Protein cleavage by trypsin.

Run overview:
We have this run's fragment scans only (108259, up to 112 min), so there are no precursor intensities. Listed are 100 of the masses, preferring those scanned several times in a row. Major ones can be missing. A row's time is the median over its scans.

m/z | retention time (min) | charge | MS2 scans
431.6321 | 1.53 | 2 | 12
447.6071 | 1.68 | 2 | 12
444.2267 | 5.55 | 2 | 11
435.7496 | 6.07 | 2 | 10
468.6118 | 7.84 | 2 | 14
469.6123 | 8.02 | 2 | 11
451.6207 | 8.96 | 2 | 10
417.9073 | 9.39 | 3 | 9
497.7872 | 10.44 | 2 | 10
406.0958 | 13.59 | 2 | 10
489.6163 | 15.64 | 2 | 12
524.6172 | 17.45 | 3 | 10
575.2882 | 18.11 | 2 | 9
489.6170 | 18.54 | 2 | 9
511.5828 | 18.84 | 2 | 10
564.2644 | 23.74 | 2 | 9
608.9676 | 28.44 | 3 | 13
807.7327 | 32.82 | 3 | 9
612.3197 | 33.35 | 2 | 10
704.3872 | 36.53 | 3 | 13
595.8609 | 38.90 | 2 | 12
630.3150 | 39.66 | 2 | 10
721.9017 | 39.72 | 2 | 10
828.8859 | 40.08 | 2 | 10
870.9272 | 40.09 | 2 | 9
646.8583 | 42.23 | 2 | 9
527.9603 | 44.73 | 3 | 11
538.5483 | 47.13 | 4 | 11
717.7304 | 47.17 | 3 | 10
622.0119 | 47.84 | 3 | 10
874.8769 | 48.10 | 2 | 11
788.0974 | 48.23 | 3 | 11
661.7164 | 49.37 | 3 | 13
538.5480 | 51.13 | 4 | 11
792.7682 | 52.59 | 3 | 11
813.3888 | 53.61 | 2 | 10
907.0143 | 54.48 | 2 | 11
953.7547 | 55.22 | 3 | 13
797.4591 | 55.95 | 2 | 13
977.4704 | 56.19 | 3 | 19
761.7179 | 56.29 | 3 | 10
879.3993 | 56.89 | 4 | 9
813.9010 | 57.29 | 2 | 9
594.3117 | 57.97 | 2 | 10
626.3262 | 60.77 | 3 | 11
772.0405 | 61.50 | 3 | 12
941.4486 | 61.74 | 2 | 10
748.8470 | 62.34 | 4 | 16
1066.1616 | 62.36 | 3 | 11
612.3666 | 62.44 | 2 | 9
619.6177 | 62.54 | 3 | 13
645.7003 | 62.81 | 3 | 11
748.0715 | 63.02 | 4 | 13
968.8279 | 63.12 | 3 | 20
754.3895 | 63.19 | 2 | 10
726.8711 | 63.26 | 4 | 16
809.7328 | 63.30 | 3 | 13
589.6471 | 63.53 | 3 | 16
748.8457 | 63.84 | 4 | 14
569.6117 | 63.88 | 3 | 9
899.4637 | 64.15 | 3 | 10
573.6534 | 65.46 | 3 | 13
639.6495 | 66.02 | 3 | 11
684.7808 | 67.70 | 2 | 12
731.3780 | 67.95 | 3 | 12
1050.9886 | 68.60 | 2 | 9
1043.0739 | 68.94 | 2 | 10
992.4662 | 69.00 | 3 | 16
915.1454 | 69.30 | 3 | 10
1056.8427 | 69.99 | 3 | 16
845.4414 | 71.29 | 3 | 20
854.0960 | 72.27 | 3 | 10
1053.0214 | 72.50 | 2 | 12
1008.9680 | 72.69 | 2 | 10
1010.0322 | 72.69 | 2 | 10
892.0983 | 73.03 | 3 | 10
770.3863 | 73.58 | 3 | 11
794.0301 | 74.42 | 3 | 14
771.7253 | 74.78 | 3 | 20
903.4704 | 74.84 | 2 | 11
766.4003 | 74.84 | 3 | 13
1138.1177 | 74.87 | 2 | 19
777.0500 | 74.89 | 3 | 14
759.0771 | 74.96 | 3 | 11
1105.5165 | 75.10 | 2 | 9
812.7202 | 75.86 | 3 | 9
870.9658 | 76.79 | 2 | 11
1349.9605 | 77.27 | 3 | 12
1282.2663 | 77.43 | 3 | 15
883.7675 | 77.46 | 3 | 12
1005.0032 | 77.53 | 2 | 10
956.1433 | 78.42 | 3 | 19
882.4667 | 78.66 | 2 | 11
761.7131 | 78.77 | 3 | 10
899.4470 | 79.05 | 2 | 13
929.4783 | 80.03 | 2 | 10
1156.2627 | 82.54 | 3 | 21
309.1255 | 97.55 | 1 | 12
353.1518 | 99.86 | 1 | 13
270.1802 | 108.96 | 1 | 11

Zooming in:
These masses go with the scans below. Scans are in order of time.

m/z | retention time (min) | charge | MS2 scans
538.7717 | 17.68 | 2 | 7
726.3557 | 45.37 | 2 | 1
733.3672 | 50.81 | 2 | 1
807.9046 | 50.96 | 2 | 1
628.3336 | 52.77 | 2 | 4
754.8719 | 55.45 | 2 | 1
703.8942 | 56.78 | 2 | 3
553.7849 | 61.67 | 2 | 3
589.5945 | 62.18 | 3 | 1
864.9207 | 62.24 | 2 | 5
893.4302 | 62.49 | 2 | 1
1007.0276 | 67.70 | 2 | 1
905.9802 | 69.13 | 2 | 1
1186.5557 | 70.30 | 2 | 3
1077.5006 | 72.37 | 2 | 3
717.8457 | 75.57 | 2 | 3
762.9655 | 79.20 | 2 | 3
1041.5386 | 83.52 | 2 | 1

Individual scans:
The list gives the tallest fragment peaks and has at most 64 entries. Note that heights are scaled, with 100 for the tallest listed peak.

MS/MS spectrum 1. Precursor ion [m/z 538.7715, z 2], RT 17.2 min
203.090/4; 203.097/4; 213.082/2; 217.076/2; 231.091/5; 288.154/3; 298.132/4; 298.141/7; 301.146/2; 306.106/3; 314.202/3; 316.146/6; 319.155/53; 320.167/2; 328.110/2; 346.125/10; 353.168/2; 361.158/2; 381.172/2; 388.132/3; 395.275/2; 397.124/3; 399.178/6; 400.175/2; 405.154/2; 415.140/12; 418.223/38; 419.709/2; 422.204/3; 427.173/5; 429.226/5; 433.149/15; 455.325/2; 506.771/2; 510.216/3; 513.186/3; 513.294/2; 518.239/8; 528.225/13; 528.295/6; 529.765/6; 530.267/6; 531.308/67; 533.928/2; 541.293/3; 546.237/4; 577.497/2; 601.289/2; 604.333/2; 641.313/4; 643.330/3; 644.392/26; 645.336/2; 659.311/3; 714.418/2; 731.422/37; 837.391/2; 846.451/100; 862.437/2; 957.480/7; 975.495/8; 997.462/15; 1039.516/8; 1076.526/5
Best candidate: TEDSLIVDGK, probability 75%; alternatively TEDSIIVDGK, probability 25%
Peaks accounted for, assuming the first: y8 = 846.45; y5 = 531.31; y3 = 319.16; y4 = 418.22; y7 = 731.42; y6 = 644.39; b4 = 433.15; b5-H2O = 528.23; b4-H2O = 415.14; b3 = 346.13; a5 = 518.24; y9 = 975.50; y9-H2O = 957.48; precursor-NH3++ = 530.27; precursor-H2O++ = 529.77; DSL internal = 316.15; b6-H2O = 641.31; b5 = 546.24; a2 = 203.10; b6 = 659.31; SLI internal = 314.20; b2-H2O = 213.08; y3-H2O = 301.15; y5-H2O = 513.29; b3-H2O = 328.11

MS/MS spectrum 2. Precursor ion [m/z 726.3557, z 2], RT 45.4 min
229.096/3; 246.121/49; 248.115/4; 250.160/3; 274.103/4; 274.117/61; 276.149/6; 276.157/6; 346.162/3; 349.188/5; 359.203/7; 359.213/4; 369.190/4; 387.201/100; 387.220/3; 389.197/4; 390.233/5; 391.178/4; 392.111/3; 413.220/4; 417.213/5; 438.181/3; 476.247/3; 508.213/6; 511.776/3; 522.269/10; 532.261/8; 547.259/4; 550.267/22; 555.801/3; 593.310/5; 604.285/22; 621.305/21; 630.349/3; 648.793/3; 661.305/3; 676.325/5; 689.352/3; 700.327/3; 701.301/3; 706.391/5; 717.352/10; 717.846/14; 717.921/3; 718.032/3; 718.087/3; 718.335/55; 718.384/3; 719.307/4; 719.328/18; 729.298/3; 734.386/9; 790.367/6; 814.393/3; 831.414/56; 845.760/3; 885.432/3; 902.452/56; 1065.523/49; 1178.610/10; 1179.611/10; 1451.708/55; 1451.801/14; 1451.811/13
Best candidate: C(cam)LLYAINGGVDEK, probability 99%
Peaks accounted for: b3 = 387.20; b2 = 274.12; y9 = 902.45; y8 = 831.41; precursor = 1451.71; y7 = 718.34; y10 = 1065.52; a2 = 246.12; b4 = 550.27; y6 = 604.29; b5 = 621.31; precursor-NH3++ = 717.85; y11 isotope = 1179.61; y11 = 1178.61; a4 = 522.27; precursor-H2O++ = 717.35; b6 = 734.39; b4-H2O = 532.26; y2 = 276.16; LLY internal = 390.23; a5 = 593.31; a6 = 706.39; y3 = 391.18; a3 = 359.21; y5 = 547.26; b3-H2O = 369.19; y7-NH3 = 701.30; y7-H2O = 700.33; y9-NH3 = 885.43; y8-NH3 = 814.39

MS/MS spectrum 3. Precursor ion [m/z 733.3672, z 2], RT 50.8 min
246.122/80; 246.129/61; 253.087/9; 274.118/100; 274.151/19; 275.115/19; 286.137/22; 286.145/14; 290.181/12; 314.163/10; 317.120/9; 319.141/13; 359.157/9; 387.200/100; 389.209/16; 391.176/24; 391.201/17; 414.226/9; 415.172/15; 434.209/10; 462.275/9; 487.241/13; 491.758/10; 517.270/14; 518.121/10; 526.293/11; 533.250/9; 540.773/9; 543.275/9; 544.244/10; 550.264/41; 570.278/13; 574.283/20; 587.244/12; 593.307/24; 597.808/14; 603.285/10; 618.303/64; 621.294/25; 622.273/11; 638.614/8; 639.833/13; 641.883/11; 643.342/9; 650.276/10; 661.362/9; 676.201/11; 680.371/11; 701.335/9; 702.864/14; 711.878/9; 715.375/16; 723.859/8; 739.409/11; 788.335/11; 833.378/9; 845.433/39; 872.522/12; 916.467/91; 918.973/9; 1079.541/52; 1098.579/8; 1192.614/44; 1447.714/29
Best candidate: unassigned

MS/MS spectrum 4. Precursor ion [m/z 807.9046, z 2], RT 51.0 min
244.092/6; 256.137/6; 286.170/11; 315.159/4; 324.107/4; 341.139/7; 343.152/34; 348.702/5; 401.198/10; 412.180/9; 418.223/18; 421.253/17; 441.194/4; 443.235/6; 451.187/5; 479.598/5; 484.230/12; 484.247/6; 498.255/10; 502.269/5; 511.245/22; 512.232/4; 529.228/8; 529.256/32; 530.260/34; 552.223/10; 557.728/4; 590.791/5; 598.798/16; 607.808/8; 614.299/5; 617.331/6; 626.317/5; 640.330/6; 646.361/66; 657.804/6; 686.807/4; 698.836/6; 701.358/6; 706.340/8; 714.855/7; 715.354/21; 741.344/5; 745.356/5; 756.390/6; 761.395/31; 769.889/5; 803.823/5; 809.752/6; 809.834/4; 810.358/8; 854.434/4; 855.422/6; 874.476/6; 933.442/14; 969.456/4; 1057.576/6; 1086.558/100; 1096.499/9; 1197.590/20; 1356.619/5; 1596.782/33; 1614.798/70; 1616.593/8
Best candidate: SVVDQPDLDPQFVR, probability 99%
Peaks accounted for: y9 = 1086.56; precursor = 1614.80; y5 = 646.36; b5 = 529.26; y6 = 761.40; b5-H2O = 511.25; y10-NH3 = 1197.59; y3 = 421.25; y10-H2O++ = 598.80; b4 = 401.20; y12-NH3++ = 706.34; y10++ = 607.81; y12++ = 714.86; DQ internal = 244.09; y7 = 874.48; b6 = 626.32; b7 = 741.34; b8 = 854.43; b5-NH3 = 512.23; b9 = 969.46; PDLD internal = 441.19

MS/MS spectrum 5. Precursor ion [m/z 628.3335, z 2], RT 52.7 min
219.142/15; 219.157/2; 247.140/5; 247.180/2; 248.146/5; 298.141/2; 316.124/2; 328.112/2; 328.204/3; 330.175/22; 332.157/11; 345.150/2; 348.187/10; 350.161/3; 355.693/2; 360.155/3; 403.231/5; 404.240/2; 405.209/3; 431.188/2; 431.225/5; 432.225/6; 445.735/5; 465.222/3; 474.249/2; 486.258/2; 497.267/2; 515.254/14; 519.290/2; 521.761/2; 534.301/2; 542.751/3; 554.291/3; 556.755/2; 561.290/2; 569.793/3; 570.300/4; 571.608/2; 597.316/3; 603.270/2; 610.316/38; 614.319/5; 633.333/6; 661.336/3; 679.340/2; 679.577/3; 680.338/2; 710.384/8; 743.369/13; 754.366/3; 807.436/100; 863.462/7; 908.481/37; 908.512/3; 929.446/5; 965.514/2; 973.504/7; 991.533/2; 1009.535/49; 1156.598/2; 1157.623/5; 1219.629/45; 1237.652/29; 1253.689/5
Best candidate: VFTTPVGPYFK, probability 99%
Peaks accounted for: y7 = 807.44; y9 = 1009.54; y8 = 908.48; b3-H2O = 330.18; b3 = 348.19; y6 = 710.38; b4-H2O = 431.23; y8-H2O++ = 445.74; b2 = 247.14; y10-NH3++ = 570.30; y4 = 554.29; y10-H2O++ = 569.79; y10 = 1156.60; y9-H2O = 991.53; y6++ = 355.69

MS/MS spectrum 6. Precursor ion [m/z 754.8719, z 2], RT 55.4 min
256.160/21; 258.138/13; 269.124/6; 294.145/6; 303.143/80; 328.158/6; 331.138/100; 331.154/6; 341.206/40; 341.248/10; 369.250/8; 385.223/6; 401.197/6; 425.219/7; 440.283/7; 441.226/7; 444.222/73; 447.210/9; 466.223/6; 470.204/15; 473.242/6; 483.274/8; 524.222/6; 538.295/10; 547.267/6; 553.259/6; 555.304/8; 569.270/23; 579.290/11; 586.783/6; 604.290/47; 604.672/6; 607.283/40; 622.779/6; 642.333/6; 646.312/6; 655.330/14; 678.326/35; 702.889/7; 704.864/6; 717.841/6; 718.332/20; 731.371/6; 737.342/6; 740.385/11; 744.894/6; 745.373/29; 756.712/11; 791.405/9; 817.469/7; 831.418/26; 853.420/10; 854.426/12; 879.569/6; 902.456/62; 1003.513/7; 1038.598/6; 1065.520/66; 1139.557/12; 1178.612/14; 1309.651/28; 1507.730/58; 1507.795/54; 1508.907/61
Against scan 2, this peptide measures about 57.03 Da heavier. Recurring here: that scan's y5, y6, y7, y8, y9, y10 and y11. Shifted by that mass: scan 2's b3 to 444.22, b5 to 678.33, b6 to 791.41.
Best candidate: (cam)-C(cam)LLYAINGGVDEK, probability 75%
Peaks accounted for: b2 = 331.14; a2 = 303.14; b3 = 444.22; y10 = 1065.52; y9 = 902.46; y6 = 604.29; b4 = 607.28; b5 = 678.33; y8 = 831.42; y7 = 718.33; y11 = 1178.61; a4 = 579.29; b6 = 791.41; y5 = 547.27; NGGV internal = 328.16

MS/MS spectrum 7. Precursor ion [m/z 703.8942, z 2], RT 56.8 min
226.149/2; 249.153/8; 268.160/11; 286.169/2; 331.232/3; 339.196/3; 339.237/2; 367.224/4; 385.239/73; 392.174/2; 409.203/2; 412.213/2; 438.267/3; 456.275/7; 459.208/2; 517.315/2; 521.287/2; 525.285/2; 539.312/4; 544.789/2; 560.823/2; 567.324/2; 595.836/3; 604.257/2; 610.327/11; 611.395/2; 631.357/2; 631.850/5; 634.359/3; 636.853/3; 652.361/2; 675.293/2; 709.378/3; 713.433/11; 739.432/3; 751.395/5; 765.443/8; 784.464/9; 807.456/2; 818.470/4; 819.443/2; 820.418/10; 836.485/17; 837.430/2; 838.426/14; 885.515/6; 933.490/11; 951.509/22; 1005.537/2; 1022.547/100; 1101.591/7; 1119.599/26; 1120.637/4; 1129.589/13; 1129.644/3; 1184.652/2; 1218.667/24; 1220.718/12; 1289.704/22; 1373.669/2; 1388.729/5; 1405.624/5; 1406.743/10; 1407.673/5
Best candidate: GEPKPELSLAPVAV, probability 99%
Peaks accounted for: b10 = 1022.55; y4 = 385.24; b11 = 1119.60; b12 = 1218.67; b13 = 1289.70; b9 = 951.51; b8 = 838.43; y12 = 1220.72; b8-H2O = 820.42; y5 = 456.28; b11-H2O = 1101.59; b7 = 751.40; b4 = 412.21; PKPELS internal = 652.36

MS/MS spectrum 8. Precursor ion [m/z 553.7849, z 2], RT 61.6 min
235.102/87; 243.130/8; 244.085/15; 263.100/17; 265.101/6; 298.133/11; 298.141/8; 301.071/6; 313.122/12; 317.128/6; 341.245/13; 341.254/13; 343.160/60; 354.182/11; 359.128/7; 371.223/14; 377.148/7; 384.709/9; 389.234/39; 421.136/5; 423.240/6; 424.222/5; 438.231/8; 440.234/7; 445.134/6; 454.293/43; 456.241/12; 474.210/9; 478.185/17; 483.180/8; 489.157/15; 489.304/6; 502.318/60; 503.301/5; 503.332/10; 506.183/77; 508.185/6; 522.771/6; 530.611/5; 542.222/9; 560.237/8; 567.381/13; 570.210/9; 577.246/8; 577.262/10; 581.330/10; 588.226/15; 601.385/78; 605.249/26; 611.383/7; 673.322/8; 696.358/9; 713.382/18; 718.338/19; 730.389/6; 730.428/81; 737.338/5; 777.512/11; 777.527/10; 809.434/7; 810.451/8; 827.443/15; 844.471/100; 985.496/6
Best candidate: DFNEVIKEI, probability 99%
Peaks accounted for: y7 = 844.47; a2 = 235.10; y6 = 730.43; y5 = 601.39; b4 = 506.18; y4 = 502.32; NEV internal = 343.16; y3 = 389.23; b5 = 605.25; b6 = 718.34; a4 = 478.19; b2 = 263.10; b4-NH3 = 489.16; b5-NH3 = 588.23; y7-NH3 = 827.44; y3-H2O = 371.22; VIK internal = 341.25; NEVI internal = 456.24; y2-H2O = 243.13; b3-H2O = 359.13

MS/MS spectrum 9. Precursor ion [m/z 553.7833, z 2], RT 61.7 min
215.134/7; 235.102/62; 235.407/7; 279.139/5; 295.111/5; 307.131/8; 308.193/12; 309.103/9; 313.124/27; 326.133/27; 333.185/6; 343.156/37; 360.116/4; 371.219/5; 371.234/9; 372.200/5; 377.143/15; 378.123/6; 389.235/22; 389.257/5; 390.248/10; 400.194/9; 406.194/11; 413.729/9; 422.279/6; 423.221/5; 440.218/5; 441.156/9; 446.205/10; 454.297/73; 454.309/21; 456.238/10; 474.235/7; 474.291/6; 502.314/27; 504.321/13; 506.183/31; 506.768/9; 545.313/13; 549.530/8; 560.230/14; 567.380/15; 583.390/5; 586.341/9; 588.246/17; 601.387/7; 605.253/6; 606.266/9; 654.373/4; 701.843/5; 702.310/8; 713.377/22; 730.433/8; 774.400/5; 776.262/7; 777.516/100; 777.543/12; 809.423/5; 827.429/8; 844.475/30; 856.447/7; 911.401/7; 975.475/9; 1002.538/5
Same precursor as scan 8 and at about the same time. Shared peaks include scan 8's b4, b5, y3, y4, y5, y6 and y7.
Best candidate: DFNEVIKEI, probability 99%
Peaks accounted for: a2 = 235.10; b4 = 506.18; y7 = 844.48; y4 = 502.31; y3 = 389.24; b3 = 377.14; NEVI internal = 456.24; y3-H2O = 371.23; b8 = 975.48; y7-H2O++ = 413.73; y6 = 730.43; y7-NH3 = 827.43; y5 = 601.39; b5 = 605.25; y5-H2O = 583.39; b3-NH3 = 360.12

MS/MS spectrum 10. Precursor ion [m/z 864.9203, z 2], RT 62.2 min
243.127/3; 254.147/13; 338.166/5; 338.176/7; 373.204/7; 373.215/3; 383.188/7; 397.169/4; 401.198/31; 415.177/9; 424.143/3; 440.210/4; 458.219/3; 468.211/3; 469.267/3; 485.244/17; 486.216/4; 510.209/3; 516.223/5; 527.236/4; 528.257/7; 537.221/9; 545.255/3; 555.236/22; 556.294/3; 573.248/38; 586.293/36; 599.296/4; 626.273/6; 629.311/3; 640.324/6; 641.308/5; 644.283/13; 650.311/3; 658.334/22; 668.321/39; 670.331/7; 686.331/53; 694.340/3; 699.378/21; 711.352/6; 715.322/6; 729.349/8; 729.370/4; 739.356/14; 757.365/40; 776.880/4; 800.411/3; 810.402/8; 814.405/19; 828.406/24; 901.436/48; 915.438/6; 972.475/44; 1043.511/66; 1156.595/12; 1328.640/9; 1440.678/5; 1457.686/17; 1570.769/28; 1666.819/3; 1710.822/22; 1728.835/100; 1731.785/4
Best candidate: GTLEGDIAASDITFYR, probability 99%
Peaks accounted for: precursor = 1728.84; y9 = 1043.51; b7 = 686.33; y7 = 901.44; y8 = 972.48; b8 = 757.37; b7-H2O = 668.32; b6 = 573.25; y4 = 586.29; b4 = 401.20; y14 = 1570.77; b9 = 828.41; b6-H2O = 555.24; a7 = 658.33; y5 = 699.38; y6 = 814.41; y3 = 485.24; y13 = 1457.69; b8-H2O = 739.36; b3-H2O = 254.15; y10 = 1156.60; LEGD internal = 415.18; y12 = 1328.64; y13++ = 729.35; b9-H2O = 810.40; b4-H2O = 383.19; y2 = 338.18; a4 = 373.20; b10 = 915.44; b5-H2O = 440.21; a8 = 729.37; y14-H2O++ = 776.88; a9 = 800.41; a6 = 545.26; b5 = 458.22

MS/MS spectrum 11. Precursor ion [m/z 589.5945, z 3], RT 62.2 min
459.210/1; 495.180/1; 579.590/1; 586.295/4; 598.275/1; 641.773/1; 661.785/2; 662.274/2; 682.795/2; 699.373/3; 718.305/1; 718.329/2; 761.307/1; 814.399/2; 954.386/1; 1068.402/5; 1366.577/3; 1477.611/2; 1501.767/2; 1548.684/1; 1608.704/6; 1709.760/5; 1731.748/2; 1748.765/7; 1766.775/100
Best candidate: GTLEGDIAASDITFYR + a calcium ion in place of two protons (+37.947 Da) (site open), probability 40%
Peaks accounted for: precursor = 1766.78; y14 = 1608.70; b11 = 1068.40; y15 = 1709.76; y4 = 586.30; y5 = 699.37; y12 = 1366.58; y13-H2O = 1477.61; y6 = 814.40

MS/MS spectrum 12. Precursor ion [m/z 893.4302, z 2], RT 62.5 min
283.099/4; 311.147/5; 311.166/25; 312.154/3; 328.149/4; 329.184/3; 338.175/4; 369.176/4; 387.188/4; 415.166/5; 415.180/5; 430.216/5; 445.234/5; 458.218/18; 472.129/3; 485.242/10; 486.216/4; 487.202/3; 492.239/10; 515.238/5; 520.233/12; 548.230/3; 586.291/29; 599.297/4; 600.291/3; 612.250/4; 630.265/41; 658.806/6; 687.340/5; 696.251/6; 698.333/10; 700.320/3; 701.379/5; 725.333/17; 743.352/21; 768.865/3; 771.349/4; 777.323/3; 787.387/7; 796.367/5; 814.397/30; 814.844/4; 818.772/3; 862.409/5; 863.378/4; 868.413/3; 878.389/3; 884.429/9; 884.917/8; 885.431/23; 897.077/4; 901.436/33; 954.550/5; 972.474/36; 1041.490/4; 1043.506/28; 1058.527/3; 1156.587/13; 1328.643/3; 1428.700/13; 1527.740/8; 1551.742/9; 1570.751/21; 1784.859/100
Compared with scan 10, the neutral mass is about 57.02 Da heavier. Recurring here: that scan's y2, y3, y4, y7, y9, y10, y12 and y14. Shifted by that mass: that scan's b4 to 458.22, b5 to 515.24, b6 to 630.27, b7 to 743.35, b8 to 814.40.
Best candidate: (cam)-GTLEGDIAASDITFYR, probability 75%
Peaks accounted for: b6 = 630.27; b10 = 972.47; y7 = 901.44; b8 = 814.40; y4 = 586.29; y9 = 1043.51; b3-H2O = 311.17; b9 = 885.43; b7 = 743.35; y14 = 1570.75; b4 = 458.22; b7-H2O = 725.33; y10 = 1156.59; y3 = 485.24; precursor-H2O++ = 884.43; precursor-NH3++ = 884.92; b8-H2O = 796.37; LEGD internal = 415.18; b5 = 515.24; y2 = 338.18; b6-H2O = 612.25; b3 = 329.18; y12 = 1328.64

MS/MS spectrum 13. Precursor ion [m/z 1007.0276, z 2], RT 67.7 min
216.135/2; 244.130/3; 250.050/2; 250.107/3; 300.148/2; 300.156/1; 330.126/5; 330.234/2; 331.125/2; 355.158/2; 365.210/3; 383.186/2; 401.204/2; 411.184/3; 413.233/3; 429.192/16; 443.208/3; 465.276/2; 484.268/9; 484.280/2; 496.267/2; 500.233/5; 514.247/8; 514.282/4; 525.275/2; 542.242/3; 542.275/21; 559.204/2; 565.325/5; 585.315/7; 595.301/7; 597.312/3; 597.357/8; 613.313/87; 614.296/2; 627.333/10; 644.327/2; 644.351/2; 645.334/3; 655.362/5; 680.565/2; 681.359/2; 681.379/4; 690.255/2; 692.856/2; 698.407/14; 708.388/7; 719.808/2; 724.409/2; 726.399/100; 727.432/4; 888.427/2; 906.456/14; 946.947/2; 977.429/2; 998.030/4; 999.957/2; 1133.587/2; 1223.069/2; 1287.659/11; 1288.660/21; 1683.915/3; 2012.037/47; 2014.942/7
Best candidate: EAEVIALPGQVPEDTVAFK, probability 90%
Peaks accounted for: b7 = 726.40; b6 = 613.31; b5 = 542.28; b4 = 429.19; y8 = 906.46; y12 = 1287.66; b7-H2O = 708.39; b6-H2O = 595.30; a6 = 585.32; b3 = 330.13; y5 = 565.33; precursor-H2O++ = 998.03; a5 = 514.28; y3 = 365.21; b4-H2O = 411.18; y16 = 1683.92; PEDTV internal = 542.24; AEVI internal = 413.23; y12++ = 644.33; y8-H2O = 888.43; y10 = 1133.59

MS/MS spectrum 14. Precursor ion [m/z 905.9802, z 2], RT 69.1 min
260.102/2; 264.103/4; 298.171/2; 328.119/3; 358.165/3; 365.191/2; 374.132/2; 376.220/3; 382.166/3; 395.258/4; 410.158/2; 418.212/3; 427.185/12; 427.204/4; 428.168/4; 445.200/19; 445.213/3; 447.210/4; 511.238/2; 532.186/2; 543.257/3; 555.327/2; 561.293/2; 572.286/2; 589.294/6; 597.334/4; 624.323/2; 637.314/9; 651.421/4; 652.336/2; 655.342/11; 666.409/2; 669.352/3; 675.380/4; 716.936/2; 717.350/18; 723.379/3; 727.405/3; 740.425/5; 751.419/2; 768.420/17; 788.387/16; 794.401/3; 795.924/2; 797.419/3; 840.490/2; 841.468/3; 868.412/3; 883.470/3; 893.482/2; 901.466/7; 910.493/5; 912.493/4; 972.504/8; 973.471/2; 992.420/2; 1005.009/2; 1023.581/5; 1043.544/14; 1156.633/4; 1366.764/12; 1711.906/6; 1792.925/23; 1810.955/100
Best candidate: VSGNSPIIAALAQAAENGK, probability 99%
Peaks accounted for: precursor = 1810.96; b5 = 445.20; y7 = 717.35; b8 = 768.42; y8 = 788.39; y11 = 1043.54; y14 = 1366.76; b5-H2O = 427.19; b7 = 655.34; y10 = 972.50; y9 = 901.47; y6 = 589.29; y18 = 1711.91; b10 = 910.49; a8 = 740.43; b11 = 1023.58; y12 = 1156.63; y14-NH3++ = 675.38; y9-H2O = 883.47; b4 = 358.17; y15++ = 727.41; b10-NH3 = 893.48

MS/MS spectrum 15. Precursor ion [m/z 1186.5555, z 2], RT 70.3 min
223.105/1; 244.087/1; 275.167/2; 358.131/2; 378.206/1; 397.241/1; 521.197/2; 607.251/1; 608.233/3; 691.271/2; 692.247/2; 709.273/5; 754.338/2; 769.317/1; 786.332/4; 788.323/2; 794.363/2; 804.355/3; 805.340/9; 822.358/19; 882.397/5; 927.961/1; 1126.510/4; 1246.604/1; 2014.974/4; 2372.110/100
Best candidate: no confident match

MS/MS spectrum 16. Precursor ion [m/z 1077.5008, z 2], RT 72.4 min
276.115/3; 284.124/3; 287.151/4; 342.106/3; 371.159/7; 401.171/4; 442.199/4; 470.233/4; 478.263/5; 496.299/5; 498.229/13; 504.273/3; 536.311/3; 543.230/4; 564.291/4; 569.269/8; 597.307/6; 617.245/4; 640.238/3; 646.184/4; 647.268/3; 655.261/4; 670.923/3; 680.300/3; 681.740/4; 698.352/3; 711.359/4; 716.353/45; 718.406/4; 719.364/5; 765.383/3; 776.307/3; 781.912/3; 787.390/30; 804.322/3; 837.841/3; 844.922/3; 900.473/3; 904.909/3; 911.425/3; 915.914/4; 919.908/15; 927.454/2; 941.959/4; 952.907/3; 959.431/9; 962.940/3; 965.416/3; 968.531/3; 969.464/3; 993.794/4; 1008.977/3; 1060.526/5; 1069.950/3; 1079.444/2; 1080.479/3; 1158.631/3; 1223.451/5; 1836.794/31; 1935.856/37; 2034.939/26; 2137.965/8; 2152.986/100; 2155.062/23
Best candidate: SGSFYHTC(cam)GGSLIAPDWVVT, probability 60%
Peaks accounted for: y6 = 716.35; b18 = 1935.86; b17 = 1836.79; y7 = 787.39; b19 = 2034.94; PDWV internal = 498.23; b18-H2O++ = 959.43; y6-H2O = 698.35; y4 = 504.27; y8 = 900.47

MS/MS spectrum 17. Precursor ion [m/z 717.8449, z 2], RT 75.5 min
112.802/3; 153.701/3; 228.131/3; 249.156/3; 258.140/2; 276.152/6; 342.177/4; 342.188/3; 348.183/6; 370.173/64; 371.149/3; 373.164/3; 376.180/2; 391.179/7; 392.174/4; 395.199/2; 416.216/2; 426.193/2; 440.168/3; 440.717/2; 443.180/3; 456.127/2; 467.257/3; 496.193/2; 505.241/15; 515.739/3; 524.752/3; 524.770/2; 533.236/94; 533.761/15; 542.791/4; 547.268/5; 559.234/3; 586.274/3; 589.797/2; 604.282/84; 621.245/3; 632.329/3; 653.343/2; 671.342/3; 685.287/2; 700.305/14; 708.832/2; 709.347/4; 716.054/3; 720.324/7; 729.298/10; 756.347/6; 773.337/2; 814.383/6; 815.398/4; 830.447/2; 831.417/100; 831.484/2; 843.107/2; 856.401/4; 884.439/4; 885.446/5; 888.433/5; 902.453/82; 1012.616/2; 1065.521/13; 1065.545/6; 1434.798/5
Against scan 2, this peptide measures about 17.02 Da lighter. The peaks in common include scan 2's y2, y3, y5, y9 and y10. Moved by the same mass: that scan's b3 to 370.17, b4 to 533.24, b5 to 604.28.
Best candidate: C(pyrocam)LLYAINGGVDEK, probability 70%
Peaks accounted for: b7 = 831.42; b4 = 533.24; b5 = 604.28; y9 = 902.45; b3 = 370.17; a4 = 505.24; y10 = 1065.52; y3 = 391.18; y2 = 276.15; b7-NH3 = 814.38; y5 = 547.27; y9-NH3 = 885.45; b8 = 888.43; precursor-NH3++ = 709.35; INGG internal = 342.18; y9-H2O = 884.44; b5-H2O = 586.27; a3 = 342.19; y3-H2O = 373.16; y10-NH3++ = 524.75; IN internal = 228.13; y11++ = 589.80; precursor-H2O++ = 708.83; y8++ = 416.22; y2-H2O = 258.14

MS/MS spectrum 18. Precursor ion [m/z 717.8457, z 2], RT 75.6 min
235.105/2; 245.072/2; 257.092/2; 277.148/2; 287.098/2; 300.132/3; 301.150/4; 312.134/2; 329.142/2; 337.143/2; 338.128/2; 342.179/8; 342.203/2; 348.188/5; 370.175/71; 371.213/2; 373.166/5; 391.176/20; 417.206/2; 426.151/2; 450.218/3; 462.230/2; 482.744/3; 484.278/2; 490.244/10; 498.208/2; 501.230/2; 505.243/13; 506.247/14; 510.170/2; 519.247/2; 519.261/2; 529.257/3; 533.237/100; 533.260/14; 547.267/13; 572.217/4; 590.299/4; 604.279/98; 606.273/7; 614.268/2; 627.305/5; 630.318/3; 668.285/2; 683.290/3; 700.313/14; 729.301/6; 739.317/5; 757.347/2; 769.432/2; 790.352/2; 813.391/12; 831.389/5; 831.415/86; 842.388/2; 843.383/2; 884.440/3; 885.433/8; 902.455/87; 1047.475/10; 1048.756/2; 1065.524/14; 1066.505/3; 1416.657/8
Relative to scan 2, the neutral mass is about 17.02 Da lighter. Recurring here: that scan's y3, y5, y9 and y10. Shifted by that mass: that scan's b2 to 257.09, b3 to 370.18, b4 to 533.24, b5 to 604.28.
Best candidate: C(pyrocam)LLYAINGGVDEK, probability 70%
Peaks accounted for: b4 = 533.24; b5 = 604.28; y9 = 902.46; b7 = 831.42; b3 = 370.18; y3 = 391.18; y7-H2O = 700.31; y10 = 1065.52; y10++ = 533.26; a4 = 505.24; y5 = 547.27; b7-H2O = 813.39; y4 = 490.24; a3 = 342.18; y9-NH3 = 885.43; LYA internal = 348.19; y3-H2O = 373.17; y5-H2O = 529.26; y9-H2O = 884.44; GGVD internal = 329.14; b2 = 257.09; YA internal = 235.11; YAIN internal = 462.23

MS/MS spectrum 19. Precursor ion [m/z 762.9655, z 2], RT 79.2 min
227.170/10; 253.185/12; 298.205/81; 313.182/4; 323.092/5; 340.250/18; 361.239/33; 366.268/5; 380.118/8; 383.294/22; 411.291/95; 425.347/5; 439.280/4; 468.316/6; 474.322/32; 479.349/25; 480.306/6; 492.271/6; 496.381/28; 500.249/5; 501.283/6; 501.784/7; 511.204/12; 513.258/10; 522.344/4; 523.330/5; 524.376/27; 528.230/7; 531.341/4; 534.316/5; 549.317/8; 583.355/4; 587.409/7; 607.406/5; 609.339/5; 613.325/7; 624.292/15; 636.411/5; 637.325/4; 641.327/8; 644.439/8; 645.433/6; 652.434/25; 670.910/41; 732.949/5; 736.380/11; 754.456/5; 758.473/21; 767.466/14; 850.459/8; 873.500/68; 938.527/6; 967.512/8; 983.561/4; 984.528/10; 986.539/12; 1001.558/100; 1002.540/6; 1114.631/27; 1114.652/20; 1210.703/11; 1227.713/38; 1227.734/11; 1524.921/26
Best candidate: ALLLLQDNGIITLK, probability 99%
Peaks accounted for: y9 = 1001.56; b4 = 411.29; y8 = 873.50; y12++ = 670.91; y3 = 361.24; y4 = 474.32; a5 = 496.38; b5 = 524.38; precursor = 1524.92; b6 = 652.43; y7 = 758.47; y10 = 1114.65; b7 = 767.47; y11 = 1227.73; y11-NH3 = 1210.70; y9-NH3 = 984.53; y6 = 644.44; y10-NH3++ = 549.32; y9++ isotope = 501.78; y5 = 587.41; y9++ = 501.28; LLLQ internal = 468.32; y9-H2O++ = 492.27; b9 = 938.53; precursor-NH3++ = 754.46; y9-H2O = 983.56

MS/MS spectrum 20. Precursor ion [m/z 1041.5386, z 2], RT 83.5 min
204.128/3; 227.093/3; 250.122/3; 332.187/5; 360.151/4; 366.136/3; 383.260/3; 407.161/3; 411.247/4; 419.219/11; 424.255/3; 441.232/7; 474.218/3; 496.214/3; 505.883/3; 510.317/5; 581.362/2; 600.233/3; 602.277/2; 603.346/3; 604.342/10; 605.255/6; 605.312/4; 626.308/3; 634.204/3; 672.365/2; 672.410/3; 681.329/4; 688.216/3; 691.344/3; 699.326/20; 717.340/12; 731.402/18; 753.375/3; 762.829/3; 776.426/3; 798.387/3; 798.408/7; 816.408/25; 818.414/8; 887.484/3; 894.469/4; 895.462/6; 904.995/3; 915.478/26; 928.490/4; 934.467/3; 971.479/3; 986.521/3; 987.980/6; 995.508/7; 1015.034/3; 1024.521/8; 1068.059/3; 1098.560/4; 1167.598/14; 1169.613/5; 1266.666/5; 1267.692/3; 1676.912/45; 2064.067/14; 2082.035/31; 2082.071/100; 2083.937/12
Best candidate: (carb)-EYGPKVVVATTYQAISGAGK, probability 40%
Peaks accounted for: precursor = 2082.07; b8 = 915.48; b7 = 816.41; y8 = 731.40; y12 = 1167.60; b6 = 717.34; y5 = 419.22; y10 = 995.51; b7-H2O = 798.41; b17-H2O++ = 895.46; y4 = 332.19; y13 = 1266.67; y9 = 894.47; b9 = 986.52; y7 = 603.35

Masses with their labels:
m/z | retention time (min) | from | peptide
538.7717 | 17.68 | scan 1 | TEDSLIVDGK (I or L uncertain)
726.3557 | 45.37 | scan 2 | C(cam)LLYAINGGVDEK
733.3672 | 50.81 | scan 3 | unknown
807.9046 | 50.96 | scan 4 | SVVDQPDLDPQFVR
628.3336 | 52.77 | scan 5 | VFTTPVGPYFK
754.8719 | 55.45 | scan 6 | (cam)-C(cam)LLYAINGGVDEK (uncertain)
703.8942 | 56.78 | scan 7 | GEPKPELSLAPVAV
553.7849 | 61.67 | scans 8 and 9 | DFNEVIKEI
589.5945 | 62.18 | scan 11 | GTLEGDIAASDITFYR, carrying a calcium ion in place of two protons (+37.947 Da) at an undetermined site (only a guess)
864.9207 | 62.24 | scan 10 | GTLEGDIAASDITFYR
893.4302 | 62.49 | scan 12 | (cam)-GTLEGDIAASDITFYR (uncertain)
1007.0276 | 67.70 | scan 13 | EAEVIALPGQVPEDTVAFK
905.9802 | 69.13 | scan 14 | VSGNSPIIAALAQAAENGK
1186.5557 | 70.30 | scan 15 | unknown
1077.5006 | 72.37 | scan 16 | SGSFYHTC(cam)GGSLIAPDWVVT (uncertain)
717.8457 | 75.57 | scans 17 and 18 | C(pyrocam)LLYAINGGVDEK (uncertain)
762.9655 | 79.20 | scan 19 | ALLLLQDNGIITLK
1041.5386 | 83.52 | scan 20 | (carb)-EYGPKVVVATTYQAISGAGK (only a guess)